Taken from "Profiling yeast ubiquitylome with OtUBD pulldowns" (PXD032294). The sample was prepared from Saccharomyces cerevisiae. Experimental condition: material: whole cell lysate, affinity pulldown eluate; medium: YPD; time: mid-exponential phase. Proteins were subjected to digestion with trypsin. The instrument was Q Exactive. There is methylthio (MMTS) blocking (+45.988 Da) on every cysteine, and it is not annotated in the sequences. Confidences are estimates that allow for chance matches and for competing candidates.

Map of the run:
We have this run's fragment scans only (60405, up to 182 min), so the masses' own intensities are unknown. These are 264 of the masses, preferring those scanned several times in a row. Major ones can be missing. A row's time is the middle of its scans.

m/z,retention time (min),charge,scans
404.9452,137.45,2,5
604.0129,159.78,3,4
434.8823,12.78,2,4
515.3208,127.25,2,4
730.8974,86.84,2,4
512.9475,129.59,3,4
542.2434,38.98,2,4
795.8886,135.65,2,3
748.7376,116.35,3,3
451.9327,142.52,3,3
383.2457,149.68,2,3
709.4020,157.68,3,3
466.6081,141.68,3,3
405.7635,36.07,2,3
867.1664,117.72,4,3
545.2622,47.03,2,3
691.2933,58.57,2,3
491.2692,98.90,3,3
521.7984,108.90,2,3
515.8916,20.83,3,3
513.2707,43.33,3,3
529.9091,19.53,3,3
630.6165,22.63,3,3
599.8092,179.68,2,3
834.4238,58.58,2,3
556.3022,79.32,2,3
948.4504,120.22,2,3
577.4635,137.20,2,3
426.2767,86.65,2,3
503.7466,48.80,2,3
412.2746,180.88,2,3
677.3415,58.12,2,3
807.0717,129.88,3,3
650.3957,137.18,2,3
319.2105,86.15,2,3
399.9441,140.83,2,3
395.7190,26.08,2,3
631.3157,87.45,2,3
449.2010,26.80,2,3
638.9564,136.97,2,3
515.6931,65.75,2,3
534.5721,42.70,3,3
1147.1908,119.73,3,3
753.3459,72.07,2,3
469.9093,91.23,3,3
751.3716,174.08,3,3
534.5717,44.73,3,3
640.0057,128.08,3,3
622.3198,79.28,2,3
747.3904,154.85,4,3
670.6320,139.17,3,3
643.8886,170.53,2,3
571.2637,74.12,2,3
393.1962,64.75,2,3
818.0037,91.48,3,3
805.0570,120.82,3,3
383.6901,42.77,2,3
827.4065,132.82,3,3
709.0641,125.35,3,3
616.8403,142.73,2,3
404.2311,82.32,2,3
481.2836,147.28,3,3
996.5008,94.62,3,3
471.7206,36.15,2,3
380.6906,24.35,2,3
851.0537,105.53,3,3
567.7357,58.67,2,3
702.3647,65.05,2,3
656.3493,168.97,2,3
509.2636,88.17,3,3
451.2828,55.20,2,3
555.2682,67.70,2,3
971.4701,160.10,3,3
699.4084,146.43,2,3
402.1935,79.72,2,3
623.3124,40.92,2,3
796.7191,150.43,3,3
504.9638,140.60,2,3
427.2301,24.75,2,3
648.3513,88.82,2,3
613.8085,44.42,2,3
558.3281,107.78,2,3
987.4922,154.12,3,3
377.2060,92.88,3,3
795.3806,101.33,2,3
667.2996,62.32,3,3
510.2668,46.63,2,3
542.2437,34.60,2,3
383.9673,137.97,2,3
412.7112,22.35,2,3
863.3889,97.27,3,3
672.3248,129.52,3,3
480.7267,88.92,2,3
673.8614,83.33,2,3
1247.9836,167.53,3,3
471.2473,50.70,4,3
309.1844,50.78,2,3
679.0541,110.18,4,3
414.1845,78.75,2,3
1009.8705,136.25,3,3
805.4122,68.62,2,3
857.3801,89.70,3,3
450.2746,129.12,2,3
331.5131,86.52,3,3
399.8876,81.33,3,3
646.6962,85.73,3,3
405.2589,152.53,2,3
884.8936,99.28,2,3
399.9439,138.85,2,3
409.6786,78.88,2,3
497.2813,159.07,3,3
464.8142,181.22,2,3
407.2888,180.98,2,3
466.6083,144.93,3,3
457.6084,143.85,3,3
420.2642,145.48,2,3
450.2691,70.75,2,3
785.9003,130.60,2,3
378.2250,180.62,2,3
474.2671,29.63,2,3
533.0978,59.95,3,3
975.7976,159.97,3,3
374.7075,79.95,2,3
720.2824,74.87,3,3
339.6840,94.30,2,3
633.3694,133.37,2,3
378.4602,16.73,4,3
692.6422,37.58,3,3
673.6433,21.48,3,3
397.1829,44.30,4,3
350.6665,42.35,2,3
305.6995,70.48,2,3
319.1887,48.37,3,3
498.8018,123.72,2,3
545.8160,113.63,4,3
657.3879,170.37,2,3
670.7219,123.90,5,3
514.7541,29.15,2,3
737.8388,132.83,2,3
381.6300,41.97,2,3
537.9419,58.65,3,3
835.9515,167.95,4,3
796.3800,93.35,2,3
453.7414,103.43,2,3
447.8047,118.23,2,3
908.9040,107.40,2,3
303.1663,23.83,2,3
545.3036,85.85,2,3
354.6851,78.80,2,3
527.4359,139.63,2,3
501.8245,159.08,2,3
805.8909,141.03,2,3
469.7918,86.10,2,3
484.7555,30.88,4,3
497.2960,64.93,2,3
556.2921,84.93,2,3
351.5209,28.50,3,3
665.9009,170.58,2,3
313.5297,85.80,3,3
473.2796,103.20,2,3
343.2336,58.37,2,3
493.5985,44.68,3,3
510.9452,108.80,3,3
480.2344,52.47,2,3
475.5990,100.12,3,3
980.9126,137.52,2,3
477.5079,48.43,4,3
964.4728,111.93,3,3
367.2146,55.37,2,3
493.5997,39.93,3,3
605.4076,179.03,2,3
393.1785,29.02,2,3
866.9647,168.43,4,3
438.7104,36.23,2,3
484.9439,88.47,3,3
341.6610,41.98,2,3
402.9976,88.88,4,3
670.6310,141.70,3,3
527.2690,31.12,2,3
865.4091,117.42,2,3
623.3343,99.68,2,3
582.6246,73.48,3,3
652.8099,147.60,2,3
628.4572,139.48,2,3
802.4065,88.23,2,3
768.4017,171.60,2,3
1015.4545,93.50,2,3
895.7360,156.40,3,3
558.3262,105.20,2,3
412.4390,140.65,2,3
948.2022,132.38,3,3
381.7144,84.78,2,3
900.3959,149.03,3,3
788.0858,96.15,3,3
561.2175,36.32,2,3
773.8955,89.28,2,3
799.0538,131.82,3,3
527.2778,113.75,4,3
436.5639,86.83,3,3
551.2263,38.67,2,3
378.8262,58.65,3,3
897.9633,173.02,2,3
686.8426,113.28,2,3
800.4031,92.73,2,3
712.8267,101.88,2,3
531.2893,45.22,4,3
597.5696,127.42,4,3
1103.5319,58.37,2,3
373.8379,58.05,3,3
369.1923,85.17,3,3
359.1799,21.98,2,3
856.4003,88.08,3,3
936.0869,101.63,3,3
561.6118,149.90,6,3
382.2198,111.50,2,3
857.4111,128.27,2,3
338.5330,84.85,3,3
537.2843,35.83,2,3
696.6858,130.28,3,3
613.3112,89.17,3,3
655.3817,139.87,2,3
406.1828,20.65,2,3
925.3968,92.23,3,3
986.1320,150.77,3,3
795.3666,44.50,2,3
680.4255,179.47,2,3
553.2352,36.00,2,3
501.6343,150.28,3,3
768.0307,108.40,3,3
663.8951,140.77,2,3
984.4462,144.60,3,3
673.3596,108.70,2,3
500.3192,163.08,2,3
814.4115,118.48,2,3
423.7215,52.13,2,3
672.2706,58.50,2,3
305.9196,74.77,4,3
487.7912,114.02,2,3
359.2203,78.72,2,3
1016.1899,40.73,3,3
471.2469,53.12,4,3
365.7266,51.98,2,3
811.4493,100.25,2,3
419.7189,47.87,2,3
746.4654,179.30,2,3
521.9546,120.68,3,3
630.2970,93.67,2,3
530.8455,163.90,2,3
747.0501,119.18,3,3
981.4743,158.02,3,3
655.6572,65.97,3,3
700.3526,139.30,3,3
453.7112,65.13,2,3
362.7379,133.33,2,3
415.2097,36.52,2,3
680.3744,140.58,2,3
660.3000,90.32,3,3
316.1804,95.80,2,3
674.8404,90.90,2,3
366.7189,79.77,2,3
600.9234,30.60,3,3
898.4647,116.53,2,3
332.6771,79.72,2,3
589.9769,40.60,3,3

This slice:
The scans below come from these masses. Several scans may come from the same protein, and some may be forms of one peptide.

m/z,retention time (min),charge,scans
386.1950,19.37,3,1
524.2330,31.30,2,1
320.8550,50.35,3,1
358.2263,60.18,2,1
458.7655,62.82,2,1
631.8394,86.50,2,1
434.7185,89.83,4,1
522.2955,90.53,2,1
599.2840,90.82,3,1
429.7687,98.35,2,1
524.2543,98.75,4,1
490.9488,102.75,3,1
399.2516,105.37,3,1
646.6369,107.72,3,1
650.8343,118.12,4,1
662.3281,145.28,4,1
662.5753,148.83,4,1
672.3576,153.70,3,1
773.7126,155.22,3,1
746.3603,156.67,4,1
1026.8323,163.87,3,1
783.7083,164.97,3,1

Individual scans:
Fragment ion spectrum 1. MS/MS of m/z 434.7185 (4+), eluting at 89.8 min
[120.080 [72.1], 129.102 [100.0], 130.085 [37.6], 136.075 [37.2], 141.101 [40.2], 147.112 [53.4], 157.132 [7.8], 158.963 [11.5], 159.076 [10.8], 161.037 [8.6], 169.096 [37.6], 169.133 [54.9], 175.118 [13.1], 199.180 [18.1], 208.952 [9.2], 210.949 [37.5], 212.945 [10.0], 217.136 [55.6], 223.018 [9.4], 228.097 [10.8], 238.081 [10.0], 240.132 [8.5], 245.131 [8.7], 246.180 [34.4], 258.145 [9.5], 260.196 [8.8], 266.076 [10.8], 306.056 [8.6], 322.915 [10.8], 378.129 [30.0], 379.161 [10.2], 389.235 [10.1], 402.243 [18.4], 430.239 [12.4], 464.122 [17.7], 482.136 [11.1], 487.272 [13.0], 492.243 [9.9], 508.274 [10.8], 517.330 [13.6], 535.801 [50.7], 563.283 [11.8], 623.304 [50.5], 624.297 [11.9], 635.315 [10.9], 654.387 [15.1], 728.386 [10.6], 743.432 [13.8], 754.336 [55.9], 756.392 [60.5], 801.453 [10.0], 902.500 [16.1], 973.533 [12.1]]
Match: SCSSALAPATFHKLEK [almost certain, 99%]
Source protein: Oxalate--CoA ligase (PCS60, P38137)
Marked peaks:
y1	147.112
y3	389.235
y4	517.330
y5	654.387
y6	801.453
y7	902.500
y8	973.533
y8++	487.272
y9++	535.801
b5	482.136
y1-H2O	129.102
y1-NH3	130.085
y2-H2O	258.145
b3-H2O	306.056
b5-H2O	464.122
APA internal	240.132
Imm-F	120.080

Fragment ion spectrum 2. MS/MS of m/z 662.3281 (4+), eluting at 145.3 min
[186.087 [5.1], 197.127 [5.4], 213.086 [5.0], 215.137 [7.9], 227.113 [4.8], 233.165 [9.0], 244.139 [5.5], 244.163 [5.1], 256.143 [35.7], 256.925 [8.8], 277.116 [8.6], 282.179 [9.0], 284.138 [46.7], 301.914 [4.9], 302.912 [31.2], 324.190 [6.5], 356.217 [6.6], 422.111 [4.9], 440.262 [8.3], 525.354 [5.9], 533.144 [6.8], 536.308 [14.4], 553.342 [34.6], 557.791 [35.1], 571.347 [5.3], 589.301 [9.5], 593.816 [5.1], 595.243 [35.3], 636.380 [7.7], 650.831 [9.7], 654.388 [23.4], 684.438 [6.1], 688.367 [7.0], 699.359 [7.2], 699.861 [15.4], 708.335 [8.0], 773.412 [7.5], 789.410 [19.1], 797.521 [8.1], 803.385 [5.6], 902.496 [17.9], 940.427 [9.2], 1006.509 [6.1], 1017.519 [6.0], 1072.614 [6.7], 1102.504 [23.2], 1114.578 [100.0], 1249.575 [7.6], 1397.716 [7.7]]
Match: SRPVITCNGQFPWPDITVNKGDR [almost certain, 99%]
Source protein: Iron transport multicopper oxidase FET3 (FET3, P38993)
Marked peaks:
y5	589.301
y6	688.367
y7	789.410
y8	902.496
y9	1017.519
y10	1114.578
y10++	557.791
y11++	650.831
y12	1397.716
y12++	699.359
b2	244.139
b4	440.262
b5	553.342
b6	654.388
b7	803.385
b10	1102.504
b11	1249.575
b2-NH3	227.113
b6-H2O	636.380
GQ internal	186.087
PV internal	197.127
PD internal	213.086
IT internal	215.137
PW-CO internal	256.143
PW internal	284.138
TCNG internal	422.111

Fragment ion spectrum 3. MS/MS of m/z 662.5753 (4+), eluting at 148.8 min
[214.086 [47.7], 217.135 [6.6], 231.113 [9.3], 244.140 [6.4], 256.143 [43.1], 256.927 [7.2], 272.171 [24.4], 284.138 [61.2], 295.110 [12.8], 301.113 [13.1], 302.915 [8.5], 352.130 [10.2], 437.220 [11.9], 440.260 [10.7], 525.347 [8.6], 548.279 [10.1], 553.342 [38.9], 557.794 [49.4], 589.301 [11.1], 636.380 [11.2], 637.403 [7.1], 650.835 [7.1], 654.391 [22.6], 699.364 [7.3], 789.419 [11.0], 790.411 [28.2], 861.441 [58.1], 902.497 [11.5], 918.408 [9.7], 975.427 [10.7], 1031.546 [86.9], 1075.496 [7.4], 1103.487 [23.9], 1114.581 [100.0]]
Compared with scan 2, this peptide measures about 0.99 Da heavier. Recurring here: scan 2's b6, y5, y7, y8, y10, y10++, y11++ and y12++. Shifted by that mass: that scan's b10 to 1103.487.
Match: SRPVITCN[Deamidated]GQFPWPDITVNKGDR [almost certain, 98%]
Source protein: Iron transport multicopper oxidase FET3 (FET3, P38993)
Marked peaks:
y5	589.301
y7	789.419
y8	902.497
y10	1114.581
y10++	557.794
y11++	650.835
y12++	699.364
b2	244.140
b4	440.260
b5	553.342
b6	654.391
b8	918.408
b9	975.427
b10	1103.487
b6-H2O	636.380
a5	525.347
a10	1075.496
PW-CO internal	256.143
PW internal	284.138
N[Deamidated]GQ internal	301.113

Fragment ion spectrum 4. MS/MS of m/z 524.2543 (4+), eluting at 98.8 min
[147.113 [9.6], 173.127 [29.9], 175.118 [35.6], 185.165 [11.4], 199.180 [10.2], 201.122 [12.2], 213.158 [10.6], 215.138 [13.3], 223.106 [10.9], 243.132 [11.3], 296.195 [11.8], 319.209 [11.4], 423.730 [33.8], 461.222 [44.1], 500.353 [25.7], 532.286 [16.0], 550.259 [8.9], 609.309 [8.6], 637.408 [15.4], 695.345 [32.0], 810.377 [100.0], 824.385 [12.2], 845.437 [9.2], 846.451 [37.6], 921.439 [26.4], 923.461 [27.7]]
Match: FRVEYDIYSPEDNYKR [highly likely, 90%]
Source protein: Oxalate--CoA ligase (PCS60, P38137)
Marked peaks:
y1	175.118
y6	824.385
y7	921.439
y7++	461.222
b4	532.286
b5	695.345
b6	810.377
b7	923.461

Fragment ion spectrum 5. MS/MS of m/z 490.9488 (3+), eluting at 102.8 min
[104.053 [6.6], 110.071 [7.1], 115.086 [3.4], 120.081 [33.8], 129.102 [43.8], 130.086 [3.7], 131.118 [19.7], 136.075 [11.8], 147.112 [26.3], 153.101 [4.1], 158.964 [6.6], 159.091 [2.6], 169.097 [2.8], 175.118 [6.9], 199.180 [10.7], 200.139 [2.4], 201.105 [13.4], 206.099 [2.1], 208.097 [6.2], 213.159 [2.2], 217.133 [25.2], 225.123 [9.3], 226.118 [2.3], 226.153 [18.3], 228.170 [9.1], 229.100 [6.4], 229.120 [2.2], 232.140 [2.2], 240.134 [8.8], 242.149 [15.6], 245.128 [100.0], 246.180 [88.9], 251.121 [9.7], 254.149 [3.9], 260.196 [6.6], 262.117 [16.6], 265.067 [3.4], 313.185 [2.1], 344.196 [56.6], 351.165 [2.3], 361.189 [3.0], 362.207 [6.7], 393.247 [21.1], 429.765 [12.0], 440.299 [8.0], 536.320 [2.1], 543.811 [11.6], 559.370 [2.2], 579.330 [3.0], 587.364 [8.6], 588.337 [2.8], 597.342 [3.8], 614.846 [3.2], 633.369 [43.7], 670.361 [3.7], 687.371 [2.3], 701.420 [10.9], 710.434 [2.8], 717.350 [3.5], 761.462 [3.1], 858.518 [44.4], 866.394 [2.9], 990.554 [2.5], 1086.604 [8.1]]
Match: unassigned

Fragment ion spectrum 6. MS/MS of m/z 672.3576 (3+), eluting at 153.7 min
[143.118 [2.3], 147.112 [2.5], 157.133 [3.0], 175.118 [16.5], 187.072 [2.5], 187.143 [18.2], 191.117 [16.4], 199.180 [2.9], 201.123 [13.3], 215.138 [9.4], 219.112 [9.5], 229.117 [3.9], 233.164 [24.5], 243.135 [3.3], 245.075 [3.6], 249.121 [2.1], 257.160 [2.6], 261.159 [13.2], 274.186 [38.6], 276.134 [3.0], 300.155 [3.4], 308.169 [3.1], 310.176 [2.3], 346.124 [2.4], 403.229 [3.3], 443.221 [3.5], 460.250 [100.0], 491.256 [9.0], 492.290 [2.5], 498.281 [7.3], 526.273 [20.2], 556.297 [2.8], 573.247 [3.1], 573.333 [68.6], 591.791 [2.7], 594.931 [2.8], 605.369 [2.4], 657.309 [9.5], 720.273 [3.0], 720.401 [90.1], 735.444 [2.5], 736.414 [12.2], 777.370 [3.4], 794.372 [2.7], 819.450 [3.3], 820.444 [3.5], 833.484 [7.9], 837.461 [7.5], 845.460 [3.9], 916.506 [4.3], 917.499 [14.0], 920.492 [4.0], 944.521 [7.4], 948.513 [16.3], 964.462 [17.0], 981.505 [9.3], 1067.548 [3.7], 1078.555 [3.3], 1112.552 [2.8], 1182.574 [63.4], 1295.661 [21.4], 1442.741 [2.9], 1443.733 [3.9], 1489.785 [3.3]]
Match: AFGIHPLTTEDIFLGEVR [almost certain, 99%]
Source protein: Manganese resistance protein MNR2 (MNR2, P35724)
Marked peaks:
y1	175.118
y2	274.186
y3	403.229
y4	460.250
y5	573.333
y6	720.401
y7	833.484
y8	948.513
y13	1489.785
b2	219.112
b3	276.134
b5	526.273
b7	736.414
b8	837.461
b10	1067.548
b11	1182.574
b11++	591.791
b12	1295.661
y2-NH3	257.160
y4-NH3	443.221
b8-H2O	819.450
b9-H2O	920.492
a2	191.117
a5	498.281
GE internal	187.072
LT-CO internal	187.143
DI-CO internal	201.123
LT internal	215.138
DI internal	229.117
IF-CO internal	233.164
ED internal	245.075
IF internal	261.159
LGE internal	300.155
GIH internal	308.169
TED internal	346.124
PLTTED internal	657.309

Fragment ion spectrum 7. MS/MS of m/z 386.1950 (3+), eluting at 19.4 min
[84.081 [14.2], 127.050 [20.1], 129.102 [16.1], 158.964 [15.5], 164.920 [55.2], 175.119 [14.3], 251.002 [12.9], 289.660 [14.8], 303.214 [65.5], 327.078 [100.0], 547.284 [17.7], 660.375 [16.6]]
Match: GNTSHIEDKR [highly likely, 90%]
Source protein: Protein TEX1 (TEX1, P53851)
Marked peaks:
y1	175.119
y2	303.214
y4	547.284
y5	660.375
Imm-K-NH3	84.081

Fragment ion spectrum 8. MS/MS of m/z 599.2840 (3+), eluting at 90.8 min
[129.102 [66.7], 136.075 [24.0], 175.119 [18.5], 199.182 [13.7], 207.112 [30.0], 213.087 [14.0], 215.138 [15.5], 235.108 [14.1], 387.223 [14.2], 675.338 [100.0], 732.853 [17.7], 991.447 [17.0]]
Match: FSPDFKDFHGSEINR [highly likely, 90%]
Source protein: SAGA complex/transcription factor TFIID complex subunit TAF5 (TAF5, P38129)
Marked peaks:
y1	175.119
y6	675.338
y12++	732.853
b2	235.108
a2	207.112
PD internal	213.087

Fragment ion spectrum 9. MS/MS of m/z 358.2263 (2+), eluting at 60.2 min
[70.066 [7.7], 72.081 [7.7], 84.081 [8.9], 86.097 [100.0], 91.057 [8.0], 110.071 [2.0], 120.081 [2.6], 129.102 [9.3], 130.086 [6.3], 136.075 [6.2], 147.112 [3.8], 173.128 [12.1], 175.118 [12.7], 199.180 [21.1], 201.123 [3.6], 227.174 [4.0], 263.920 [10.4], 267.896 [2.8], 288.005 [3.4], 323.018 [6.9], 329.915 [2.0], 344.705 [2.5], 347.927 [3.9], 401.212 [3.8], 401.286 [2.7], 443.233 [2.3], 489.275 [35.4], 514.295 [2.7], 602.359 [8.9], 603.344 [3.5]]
Match: ILSGLGR [more likely than not, 80%]
Source protein: Calcium-transporting ATPase 2 (PMC1, P38929), if the peptide is right
Marked peaks:
y1	175.118
y5	489.275
y6	602.359
b2	227.174
a2	199.180
LS-CO internal	173.128
LS internal	201.123
Imm-L/I	86.097

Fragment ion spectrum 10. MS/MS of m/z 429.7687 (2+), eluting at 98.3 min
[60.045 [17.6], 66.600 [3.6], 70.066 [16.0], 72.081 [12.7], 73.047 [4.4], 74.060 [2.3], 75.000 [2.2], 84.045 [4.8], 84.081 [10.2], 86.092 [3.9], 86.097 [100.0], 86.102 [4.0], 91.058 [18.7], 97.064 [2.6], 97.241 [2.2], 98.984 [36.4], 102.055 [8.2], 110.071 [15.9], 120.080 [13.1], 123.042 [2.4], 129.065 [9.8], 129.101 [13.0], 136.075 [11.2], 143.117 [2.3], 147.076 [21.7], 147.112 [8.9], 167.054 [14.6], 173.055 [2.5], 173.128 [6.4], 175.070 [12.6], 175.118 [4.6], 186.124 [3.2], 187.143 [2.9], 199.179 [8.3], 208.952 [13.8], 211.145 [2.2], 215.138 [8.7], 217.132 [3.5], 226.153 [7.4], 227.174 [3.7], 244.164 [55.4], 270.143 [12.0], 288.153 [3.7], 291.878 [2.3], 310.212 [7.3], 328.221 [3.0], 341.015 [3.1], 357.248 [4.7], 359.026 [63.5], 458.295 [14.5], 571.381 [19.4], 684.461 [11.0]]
Match: SSLLTLPK [almost certain, 99%]
Source protein: Inositol phosphorylceramide synthase regulatory subunit KEI1 (KEI1, Q06346)
Marked peaks:
y1	147.112
y2	244.164
y3	357.248
y4	458.295
y5	571.381
y6	684.461
b2	175.070
b3	288.153
y1-H2O	129.101
y2-H2O	226.153
b3-H2O	270.143
a1	60.045
a2	147.076
LT-CO internal	187.143
LL-CO internal	199.179
LT internal	215.138
LL internal	227.174
LLT-H2O internal	310.212
LLT internal	328.221
Imm-P	70.066
Imm-T	74.060
Imm-K-NH3	84.081
Imm-L/I	86.097

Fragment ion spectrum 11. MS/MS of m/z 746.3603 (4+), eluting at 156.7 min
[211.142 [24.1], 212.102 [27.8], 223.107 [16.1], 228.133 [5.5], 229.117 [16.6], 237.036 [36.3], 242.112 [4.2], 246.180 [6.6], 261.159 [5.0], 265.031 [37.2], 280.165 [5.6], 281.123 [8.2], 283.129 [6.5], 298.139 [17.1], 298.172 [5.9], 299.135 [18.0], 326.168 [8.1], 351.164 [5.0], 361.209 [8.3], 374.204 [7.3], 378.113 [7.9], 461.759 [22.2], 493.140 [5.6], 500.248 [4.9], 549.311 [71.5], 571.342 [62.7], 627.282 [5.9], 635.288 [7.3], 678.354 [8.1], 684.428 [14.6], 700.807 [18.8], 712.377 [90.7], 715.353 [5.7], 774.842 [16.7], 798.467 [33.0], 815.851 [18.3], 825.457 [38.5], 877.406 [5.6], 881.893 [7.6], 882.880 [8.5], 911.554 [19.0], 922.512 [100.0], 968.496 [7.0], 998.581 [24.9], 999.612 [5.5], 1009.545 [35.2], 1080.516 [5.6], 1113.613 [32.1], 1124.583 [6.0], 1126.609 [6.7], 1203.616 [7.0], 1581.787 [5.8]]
Match: DLSHMVGHFQTM[Oxidation]FTNPNSPLYGAVFR [about even, 45%]; DLSHM[Oxidation]VGHFQTMFTNPNSPLYGAVFR [about even, 40%]
Localization is not certain.
Source protein: Oxalate--CoA ligase (PCS60, P38137)
Marked peaks for the first candidate:
y5	549.311
y6	712.377
y7	825.457
y8	922.512
y8++	461.759
y9	1009.545
b2	229.117
b8	877.406
b11++	627.282
b12++	700.807
b15++	881.893
y11-NH3	1203.616
b3-H2O	298.139
b14-H2O++	815.851
PL internal	211.142
NP internal	212.102
GAV internal	228.133
SPL-H2O internal	280.165
PNS-H2O internal	281.123
SPL internal	298.172
PNS internal	299.135
PLY internal	374.204

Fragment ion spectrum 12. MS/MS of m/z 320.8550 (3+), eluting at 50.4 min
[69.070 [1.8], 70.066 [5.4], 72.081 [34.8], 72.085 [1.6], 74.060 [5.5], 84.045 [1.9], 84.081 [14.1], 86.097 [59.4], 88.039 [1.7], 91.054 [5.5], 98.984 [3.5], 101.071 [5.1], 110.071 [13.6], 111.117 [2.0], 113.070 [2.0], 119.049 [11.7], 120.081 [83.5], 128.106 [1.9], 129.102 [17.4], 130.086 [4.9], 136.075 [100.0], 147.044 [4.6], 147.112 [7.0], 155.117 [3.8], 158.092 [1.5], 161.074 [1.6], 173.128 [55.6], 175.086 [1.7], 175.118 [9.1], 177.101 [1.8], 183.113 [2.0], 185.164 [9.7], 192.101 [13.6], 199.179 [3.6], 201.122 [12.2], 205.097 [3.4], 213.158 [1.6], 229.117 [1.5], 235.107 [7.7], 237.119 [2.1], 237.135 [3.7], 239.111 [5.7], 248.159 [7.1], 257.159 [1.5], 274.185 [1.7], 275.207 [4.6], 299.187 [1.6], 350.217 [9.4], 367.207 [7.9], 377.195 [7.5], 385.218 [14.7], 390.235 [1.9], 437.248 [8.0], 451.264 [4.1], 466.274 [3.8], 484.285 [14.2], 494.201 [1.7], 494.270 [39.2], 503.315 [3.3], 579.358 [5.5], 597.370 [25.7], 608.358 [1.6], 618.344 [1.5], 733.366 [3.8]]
Match: YTVLVHTK [almost certain, 99%]
Source protein: Iron transport multicopper oxidase FET3 (FET3, P38993)
Marked peaks:
y1	147.112
y1++	74.060
y2	248.159
y3	385.218
y4	484.285
y5	597.370
y5++	299.187
y1-H2O	129.102
y1-NH3	130.086
y3-H2O	367.207
y4-H2O	466.274
y5-H2O	579.358
y7-H2O++	390.235
a2	237.119
TV-CO internal	173.128
TV-H2O internal	183.113
VL-CO internal	185.164
TV internal	201.122
VL internal	213.158
VH internal	237.135
HT internal	239.111
LVH internal	350.217
LVHT internal	451.264
Imm-V	72.081
Imm-K-NH3	84.081
Imm-L/I	86.097
Imm-H	110.071
Imm-Y	136.075

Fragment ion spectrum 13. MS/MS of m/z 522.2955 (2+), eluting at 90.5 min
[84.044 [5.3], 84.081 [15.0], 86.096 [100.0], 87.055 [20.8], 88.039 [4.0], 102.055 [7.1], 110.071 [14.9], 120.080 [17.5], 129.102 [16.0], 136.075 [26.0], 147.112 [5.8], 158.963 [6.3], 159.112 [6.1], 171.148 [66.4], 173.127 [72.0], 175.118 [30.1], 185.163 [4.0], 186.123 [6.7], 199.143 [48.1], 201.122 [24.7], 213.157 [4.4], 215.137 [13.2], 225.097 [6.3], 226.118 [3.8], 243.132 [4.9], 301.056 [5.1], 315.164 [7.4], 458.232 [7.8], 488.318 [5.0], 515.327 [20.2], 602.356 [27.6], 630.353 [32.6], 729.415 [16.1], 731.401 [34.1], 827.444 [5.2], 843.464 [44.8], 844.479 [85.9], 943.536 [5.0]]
Match: SINVDQIVR [almost certain, 99%]
Source protein: mRNA cap guanine-N(7) methyltransferase (ABD1, P32783)
Marked peaks:
y1	175.118
y4	515.327
y5	630.353
y6	729.415
y7	843.464
b2	201.122
b3	315.164
a2	173.127
IV-CO internal	185.163
IV internal	213.157
Imm-Q-NH3	84.044
Imm-L/I	86.096
Imm-N	87.055
Imm-D	88.039

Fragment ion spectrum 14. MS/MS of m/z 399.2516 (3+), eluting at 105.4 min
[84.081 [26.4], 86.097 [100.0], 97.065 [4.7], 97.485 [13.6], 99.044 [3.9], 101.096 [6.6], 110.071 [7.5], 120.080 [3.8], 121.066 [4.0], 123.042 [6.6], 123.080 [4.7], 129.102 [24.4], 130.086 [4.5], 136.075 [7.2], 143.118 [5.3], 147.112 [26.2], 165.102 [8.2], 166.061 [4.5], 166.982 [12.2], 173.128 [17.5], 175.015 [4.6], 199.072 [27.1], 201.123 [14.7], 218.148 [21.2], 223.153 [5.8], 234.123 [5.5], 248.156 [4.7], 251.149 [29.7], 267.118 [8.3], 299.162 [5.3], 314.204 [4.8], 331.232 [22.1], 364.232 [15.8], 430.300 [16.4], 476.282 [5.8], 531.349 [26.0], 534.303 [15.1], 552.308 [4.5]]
Match: LHITSLTVLAK [almost certain, 99%]
Source protein: 60S ribosome subunit biogenesis protein NIP7 (NIP7, Q08962)
Marked peaks:
y1	147.112
y2	218.148
y3	331.232
y4	430.300
y5	531.349
b2	251.149
b3	364.232
b5	552.308
y1-H2O	129.102
y1-NH3	130.086
y2-NH3	201.123
y3-NH3	314.204
b5-H2O	534.303
a2	223.153
Imm-K-NH3	84.081
Imm-L/I	86.097
Imm-H	110.071

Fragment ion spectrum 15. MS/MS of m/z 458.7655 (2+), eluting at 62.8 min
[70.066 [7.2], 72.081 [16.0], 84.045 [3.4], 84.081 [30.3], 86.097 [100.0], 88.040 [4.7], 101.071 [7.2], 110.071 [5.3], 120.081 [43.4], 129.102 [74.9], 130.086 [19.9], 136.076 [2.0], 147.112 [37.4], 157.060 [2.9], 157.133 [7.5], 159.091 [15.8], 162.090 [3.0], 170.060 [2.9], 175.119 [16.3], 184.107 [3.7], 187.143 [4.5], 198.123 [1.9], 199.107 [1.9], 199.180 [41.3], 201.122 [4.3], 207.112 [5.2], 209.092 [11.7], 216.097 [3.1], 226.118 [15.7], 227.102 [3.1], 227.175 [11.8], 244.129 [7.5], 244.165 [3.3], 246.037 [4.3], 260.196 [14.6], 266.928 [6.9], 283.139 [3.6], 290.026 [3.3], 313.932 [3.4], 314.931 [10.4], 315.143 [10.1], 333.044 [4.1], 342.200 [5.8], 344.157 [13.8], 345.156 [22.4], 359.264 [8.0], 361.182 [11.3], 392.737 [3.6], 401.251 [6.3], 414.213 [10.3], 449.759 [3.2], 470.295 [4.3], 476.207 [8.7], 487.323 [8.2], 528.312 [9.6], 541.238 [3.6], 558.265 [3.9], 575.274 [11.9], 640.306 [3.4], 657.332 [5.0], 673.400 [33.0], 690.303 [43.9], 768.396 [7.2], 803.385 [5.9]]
Match: DKWQVIK [almost certain, 99%]
Source protein: Uncharacterized membrane protein YGR026W (YGR026W, P53217)
Marked peaks:
y1	147.112
y2	260.196
y3	359.264
y4	487.323
y4++	244.165
y5	673.400
y6++	401.251
b2	244.129
b4	558.265
b5	657.332
y1-H2O	129.102
y1-NH3	130.086
y4-NH3	470.295
y6-NH3++	392.737
b2-H2O	226.118
b2-NH3	227.102
b4-NH3	541.238
b5-NH3	640.306
a1	88.040
p-H2O++	449.759
WQV internal	414.213
Imm-V	72.081
Imm-Q-NH3	84.045
Imm-K-NH3	84.081
Imm-L/I	86.097
Imm-Q	101.071
Imm-W	159.091

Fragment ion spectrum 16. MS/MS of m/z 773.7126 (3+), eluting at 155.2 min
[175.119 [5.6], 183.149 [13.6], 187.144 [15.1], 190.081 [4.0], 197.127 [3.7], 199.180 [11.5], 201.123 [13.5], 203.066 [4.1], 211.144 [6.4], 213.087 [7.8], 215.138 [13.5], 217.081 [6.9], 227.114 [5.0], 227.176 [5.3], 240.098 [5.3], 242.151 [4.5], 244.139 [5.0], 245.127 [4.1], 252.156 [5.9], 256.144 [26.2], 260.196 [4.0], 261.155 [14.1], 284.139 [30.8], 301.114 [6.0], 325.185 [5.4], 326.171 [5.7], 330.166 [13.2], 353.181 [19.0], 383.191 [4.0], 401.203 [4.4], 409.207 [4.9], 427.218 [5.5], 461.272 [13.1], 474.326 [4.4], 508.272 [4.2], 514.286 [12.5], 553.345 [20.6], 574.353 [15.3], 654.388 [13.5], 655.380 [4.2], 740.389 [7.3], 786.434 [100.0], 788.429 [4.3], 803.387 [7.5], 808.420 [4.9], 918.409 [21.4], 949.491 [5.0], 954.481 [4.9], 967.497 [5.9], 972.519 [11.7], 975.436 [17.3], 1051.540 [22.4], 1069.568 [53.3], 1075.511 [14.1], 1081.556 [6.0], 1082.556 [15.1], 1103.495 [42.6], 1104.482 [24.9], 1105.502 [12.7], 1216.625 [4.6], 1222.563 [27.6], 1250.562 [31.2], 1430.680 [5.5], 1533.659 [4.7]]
Compared with scan 3, the neutral mass is about 328.16 Da lighter. Recurring here: scan 3's b2, b5, b6, b8, b9 and b10. Shifted by that mass: scan 3's y7 to 461.272 (y4 here), y8 to 574.353 (y5 here), y10 to 786.434 (y7 here).
Match: SRPVITCN[Deamidated]GQFPWPDITVNK [almost certain, 99%]
Source protein: Iron transport multicopper oxidase FET3 (FET3, P38993)
Marked peaks:
y2	261.155
y4	461.272
y5	574.353
y7	786.434
y8	972.519
y9	1069.568
y10	1216.625
b2	244.139
b5	553.345
b6	654.388
b7	803.387
b8	918.409
b9	975.436
b10	1103.495
b11	1250.562
b2-NH3	227.114
a11	1222.563
IT-CO internal	187.144
PV internal	197.127
TV internal	201.123
PD internal	213.087
IT internal	215.138
FP internal	245.127
PW-CO internal	256.144
PW internal	284.139
N[Deamidated]GQ internal	301.114
PDI internal	326.171
DIT internal	330.166
PDIT internal	427.218

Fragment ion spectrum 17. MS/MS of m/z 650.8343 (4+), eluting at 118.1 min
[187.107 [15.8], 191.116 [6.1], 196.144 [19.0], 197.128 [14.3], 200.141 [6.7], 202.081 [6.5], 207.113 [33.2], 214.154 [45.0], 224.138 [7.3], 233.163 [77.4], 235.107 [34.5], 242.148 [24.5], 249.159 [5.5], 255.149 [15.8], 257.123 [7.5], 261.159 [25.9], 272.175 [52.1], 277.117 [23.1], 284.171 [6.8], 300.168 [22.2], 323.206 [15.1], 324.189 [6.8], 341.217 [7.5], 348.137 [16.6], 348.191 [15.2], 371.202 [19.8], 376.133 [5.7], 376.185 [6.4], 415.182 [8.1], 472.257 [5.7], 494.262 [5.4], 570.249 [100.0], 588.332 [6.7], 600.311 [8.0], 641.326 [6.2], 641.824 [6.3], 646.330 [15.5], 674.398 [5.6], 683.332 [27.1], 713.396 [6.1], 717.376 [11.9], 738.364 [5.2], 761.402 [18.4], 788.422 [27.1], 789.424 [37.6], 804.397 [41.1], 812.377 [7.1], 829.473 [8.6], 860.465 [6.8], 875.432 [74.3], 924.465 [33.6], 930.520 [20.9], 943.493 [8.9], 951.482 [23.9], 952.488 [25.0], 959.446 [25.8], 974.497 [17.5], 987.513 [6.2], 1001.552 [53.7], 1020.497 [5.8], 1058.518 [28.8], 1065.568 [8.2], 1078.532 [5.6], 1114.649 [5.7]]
Match: LFSVNSIDHIKENEVASAFQSHK [highly likely, 90%]
Source protein: SAGA complex/transcription factor TFIID complex subunit TAF5 (TAF5, P38129)
Marked peaks:
y2	284.171
y3	371.202
y5	646.330
y7	804.397
y8	875.432
y9	974.497
y18++	1020.497
b2	261.159
b3	348.191
a2	233.163

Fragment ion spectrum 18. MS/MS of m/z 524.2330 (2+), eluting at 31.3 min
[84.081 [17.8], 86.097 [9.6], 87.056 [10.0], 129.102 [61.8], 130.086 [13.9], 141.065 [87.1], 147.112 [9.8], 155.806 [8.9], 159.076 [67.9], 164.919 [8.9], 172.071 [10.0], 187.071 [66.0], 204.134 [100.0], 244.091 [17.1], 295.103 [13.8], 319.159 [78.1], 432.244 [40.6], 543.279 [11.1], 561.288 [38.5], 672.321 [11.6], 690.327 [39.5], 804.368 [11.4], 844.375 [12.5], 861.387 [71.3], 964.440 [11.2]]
Match: ADGNEELDGK [almost certain, 99%]
Source protein: Peptidyl-prolyl cis-trans isomerase CPR4 (CPR4, P25334)
Marked peaks:
y1	147.112
y2	204.134
y3	319.159
y4	432.244
y5	561.288
y6	690.327
y7	804.368
y8	861.387
b2	187.071
b3	244.091
y1-H2O	129.102
y1-NH3	130.086
y5-H2O	543.279
y6-H2O	672.321
y8-NH3	844.375
a2	159.076
GN internal	172.071
Imm-K-NH3	84.081
Imm-L/I	86.097
Imm-N	87.056

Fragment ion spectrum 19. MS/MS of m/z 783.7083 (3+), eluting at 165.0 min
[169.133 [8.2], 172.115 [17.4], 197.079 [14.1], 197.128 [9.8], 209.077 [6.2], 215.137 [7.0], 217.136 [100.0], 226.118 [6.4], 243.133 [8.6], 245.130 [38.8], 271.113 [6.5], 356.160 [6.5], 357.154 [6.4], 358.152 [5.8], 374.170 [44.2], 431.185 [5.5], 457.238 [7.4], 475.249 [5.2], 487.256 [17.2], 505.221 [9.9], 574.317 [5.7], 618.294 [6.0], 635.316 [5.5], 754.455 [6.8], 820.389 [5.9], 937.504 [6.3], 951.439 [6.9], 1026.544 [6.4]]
Match: unassigned

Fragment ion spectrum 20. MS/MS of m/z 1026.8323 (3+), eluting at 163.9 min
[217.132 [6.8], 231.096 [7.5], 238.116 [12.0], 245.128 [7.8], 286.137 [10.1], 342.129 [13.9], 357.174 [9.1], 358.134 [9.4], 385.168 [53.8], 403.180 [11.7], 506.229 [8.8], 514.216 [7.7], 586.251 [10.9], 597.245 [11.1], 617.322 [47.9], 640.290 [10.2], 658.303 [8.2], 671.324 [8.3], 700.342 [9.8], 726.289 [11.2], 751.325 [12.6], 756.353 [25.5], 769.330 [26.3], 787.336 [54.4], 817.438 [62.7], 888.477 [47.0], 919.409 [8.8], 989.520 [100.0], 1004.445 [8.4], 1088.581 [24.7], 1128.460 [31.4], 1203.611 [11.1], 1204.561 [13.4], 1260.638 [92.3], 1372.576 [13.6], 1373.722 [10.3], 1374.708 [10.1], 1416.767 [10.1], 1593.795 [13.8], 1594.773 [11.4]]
Match: ATTEPSAEPDEPFIGYLGDVTASINQDIK [almost certain, 99%]
Source protein: SAGA complex/transcription factor TFIID complex subunit TAF5 (TAF5, P38129)
Marked peaks:
y5	617.322
y7	817.438
y8	888.477
y9	989.520
y10	1088.581
y11	1203.611
y12	1260.638
y13	1373.722
y15	1593.795
b4	403.180
b7	658.303
b8	787.336
b11	1128.460
b13	1372.576
b4-H2O	385.168
b7-H2O	640.290
b8-H2O	769.330
PF-CO internal	217.132
TE internal	231.096
PF internal	245.128
LGD internal	286.137
EPD internal	342.129
QDI internal	357.174
NQD internal	358.134
PDEPF internal	586.251
PSAEPD internal	597.245

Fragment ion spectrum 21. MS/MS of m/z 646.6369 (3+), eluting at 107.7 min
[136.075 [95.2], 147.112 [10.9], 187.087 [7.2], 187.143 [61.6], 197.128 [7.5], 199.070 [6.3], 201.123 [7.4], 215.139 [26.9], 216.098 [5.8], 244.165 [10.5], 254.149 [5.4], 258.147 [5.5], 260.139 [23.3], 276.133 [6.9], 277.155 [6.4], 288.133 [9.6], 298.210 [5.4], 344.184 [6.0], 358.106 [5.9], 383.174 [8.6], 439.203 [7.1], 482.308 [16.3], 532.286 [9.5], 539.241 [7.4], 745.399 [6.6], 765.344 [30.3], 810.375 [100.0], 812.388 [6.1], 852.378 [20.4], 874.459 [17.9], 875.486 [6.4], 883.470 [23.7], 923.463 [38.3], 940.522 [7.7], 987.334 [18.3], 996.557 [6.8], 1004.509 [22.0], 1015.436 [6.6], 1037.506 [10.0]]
Against scan 4, this peptide measures about 156.10 Da lighter. The peaks in common include that scan's b4, b6 and b7. Moved by the same mass, divided by the ion's charge: that scan's y7 to 765.344 (y6 here), y7++ to 383.174 (y6++ here).
Match: FRVEYDIYSPEDNYK [almost certain, 99%]
Source protein: Oxalate--CoA ligase (PCS60, P38137)
Marked peaks:
y1	147.112
y4	539.241
y6	765.344
y6++	383.174
y7	852.378
y8	1015.436
b4	532.286
b6	810.375
b7	923.463
IY internal	277.155
Imm-Y	136.075

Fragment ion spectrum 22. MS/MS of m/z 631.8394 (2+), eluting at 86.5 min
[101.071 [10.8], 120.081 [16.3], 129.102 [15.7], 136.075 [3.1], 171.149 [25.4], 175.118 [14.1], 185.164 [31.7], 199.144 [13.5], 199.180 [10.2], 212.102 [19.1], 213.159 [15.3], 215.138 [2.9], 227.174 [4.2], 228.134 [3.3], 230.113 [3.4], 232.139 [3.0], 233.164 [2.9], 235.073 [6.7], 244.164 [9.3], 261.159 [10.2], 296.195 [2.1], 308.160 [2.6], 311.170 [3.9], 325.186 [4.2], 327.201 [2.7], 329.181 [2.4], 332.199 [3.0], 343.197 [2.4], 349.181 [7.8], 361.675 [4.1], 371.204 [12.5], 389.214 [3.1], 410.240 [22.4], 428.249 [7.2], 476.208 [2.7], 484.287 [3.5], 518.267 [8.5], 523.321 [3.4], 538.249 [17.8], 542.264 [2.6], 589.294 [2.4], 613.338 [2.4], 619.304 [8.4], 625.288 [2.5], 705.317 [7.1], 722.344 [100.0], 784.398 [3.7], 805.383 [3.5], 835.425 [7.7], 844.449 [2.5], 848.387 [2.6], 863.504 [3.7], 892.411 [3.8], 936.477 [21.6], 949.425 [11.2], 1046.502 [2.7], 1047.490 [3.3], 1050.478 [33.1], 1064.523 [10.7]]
Match: VVQTIPFESSR [almost certain, 99%]
Source protein: Calcium-transporting ATPase 2 (PMC1, P38929)
Marked peaks:
y1	175.118
y3	349.181
y5	625.288
y6	722.344
y6++	361.675
y7	835.425
y8	936.477
y9	1064.523
b2	199.144
b3	327.201
b4	428.249
y6-NH3	705.317
y9-NH3	1047.490
b4-H2O	410.240
b5-H2O	523.321
a2	171.149
QT-H2O internal	212.102
TI internal	215.138
VQ internal	228.134
QT internal	230.113
VQT-H2O internal	311.170
QTI-H2O internal	325.186
VQT internal	329.181
QTI internal	343.197
Imm-Q	101.071
Imm-F	120.081
Another precursor seems to contribute: VITGSWTEVDR, charge 2, m/z 631.82; its peaks: b2 213.159, y3 389.214, y5 619.304, y6 805.383, y7 892.411, y9 1050.478

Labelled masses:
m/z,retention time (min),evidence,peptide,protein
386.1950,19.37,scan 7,GNTSHIEDKR,TEX1
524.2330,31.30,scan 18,ADGNEELDGK,CPR4
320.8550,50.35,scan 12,YTVLVHTK,FET3
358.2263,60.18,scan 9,ILSGLGR (uncertain),"PMC1, if the peptide is right"
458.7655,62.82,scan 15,DKWQVIK,YGR026W
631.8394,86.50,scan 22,VVQTIPFESSR,PMC1
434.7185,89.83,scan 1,SCSSALAPATFHKLEK,PCS60
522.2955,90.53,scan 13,SINVDQIVR,ABD1
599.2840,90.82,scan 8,FSPDFKDFHGSEINR,TAF5
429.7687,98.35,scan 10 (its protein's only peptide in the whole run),SSLLTLPK,KEI1 (rests on one peptide)
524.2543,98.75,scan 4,FRVEYDIYSPEDNYKR,PCS60
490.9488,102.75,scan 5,unlabelled,-
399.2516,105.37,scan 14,LHITSLTVLAK,NIP7
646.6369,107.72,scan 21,FRVEYDIYSPEDNYK,PCS60
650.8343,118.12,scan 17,LFSVNSIDHIKENEVASAFQSHK,TAF5
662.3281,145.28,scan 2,SRPVITCNGQFPWPDITVNKGDR,FET3
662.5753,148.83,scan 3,SRPVITCN[Deamidated]GQFPWPDITVNKGDR,FET3
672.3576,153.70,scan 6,AFGIHPLTTEDIFLGEVR,MNR2
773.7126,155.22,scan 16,SRPVITCN[Deamidated]GQFPWPDITVNK,FET3
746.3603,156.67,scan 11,DLSHMVGHFQTM[Oxidation]FTNPNSPLYGAVFR (site uncertain),PCS60
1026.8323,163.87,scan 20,ATTEPSAEPDEPFIGYLGDVTASINQDIK,TAF5
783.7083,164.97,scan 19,unlabelled,-

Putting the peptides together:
- Scans 1, 4, 11 and 21: 4 peptides of Oxalate--CoA ligase (PCS60, P38137). These scans cover residues 36-61, 148-163 and 309-324 of its 543 residues.
- Scans 2, 3, 12 and 16: 3 peptides of Iron transport multicopper oxidase FET3 (FET3, P38993). These scans cover residues 42-64 and 257-264 of its 636 residues.
- Scans 8, 17 and 20: 3 peptides of SAGA complex/transcription factor TFIID complex subunit TAF5 (TAF5, P38129). These scans cover residues 204-241 and 726-754 of its 798 residues.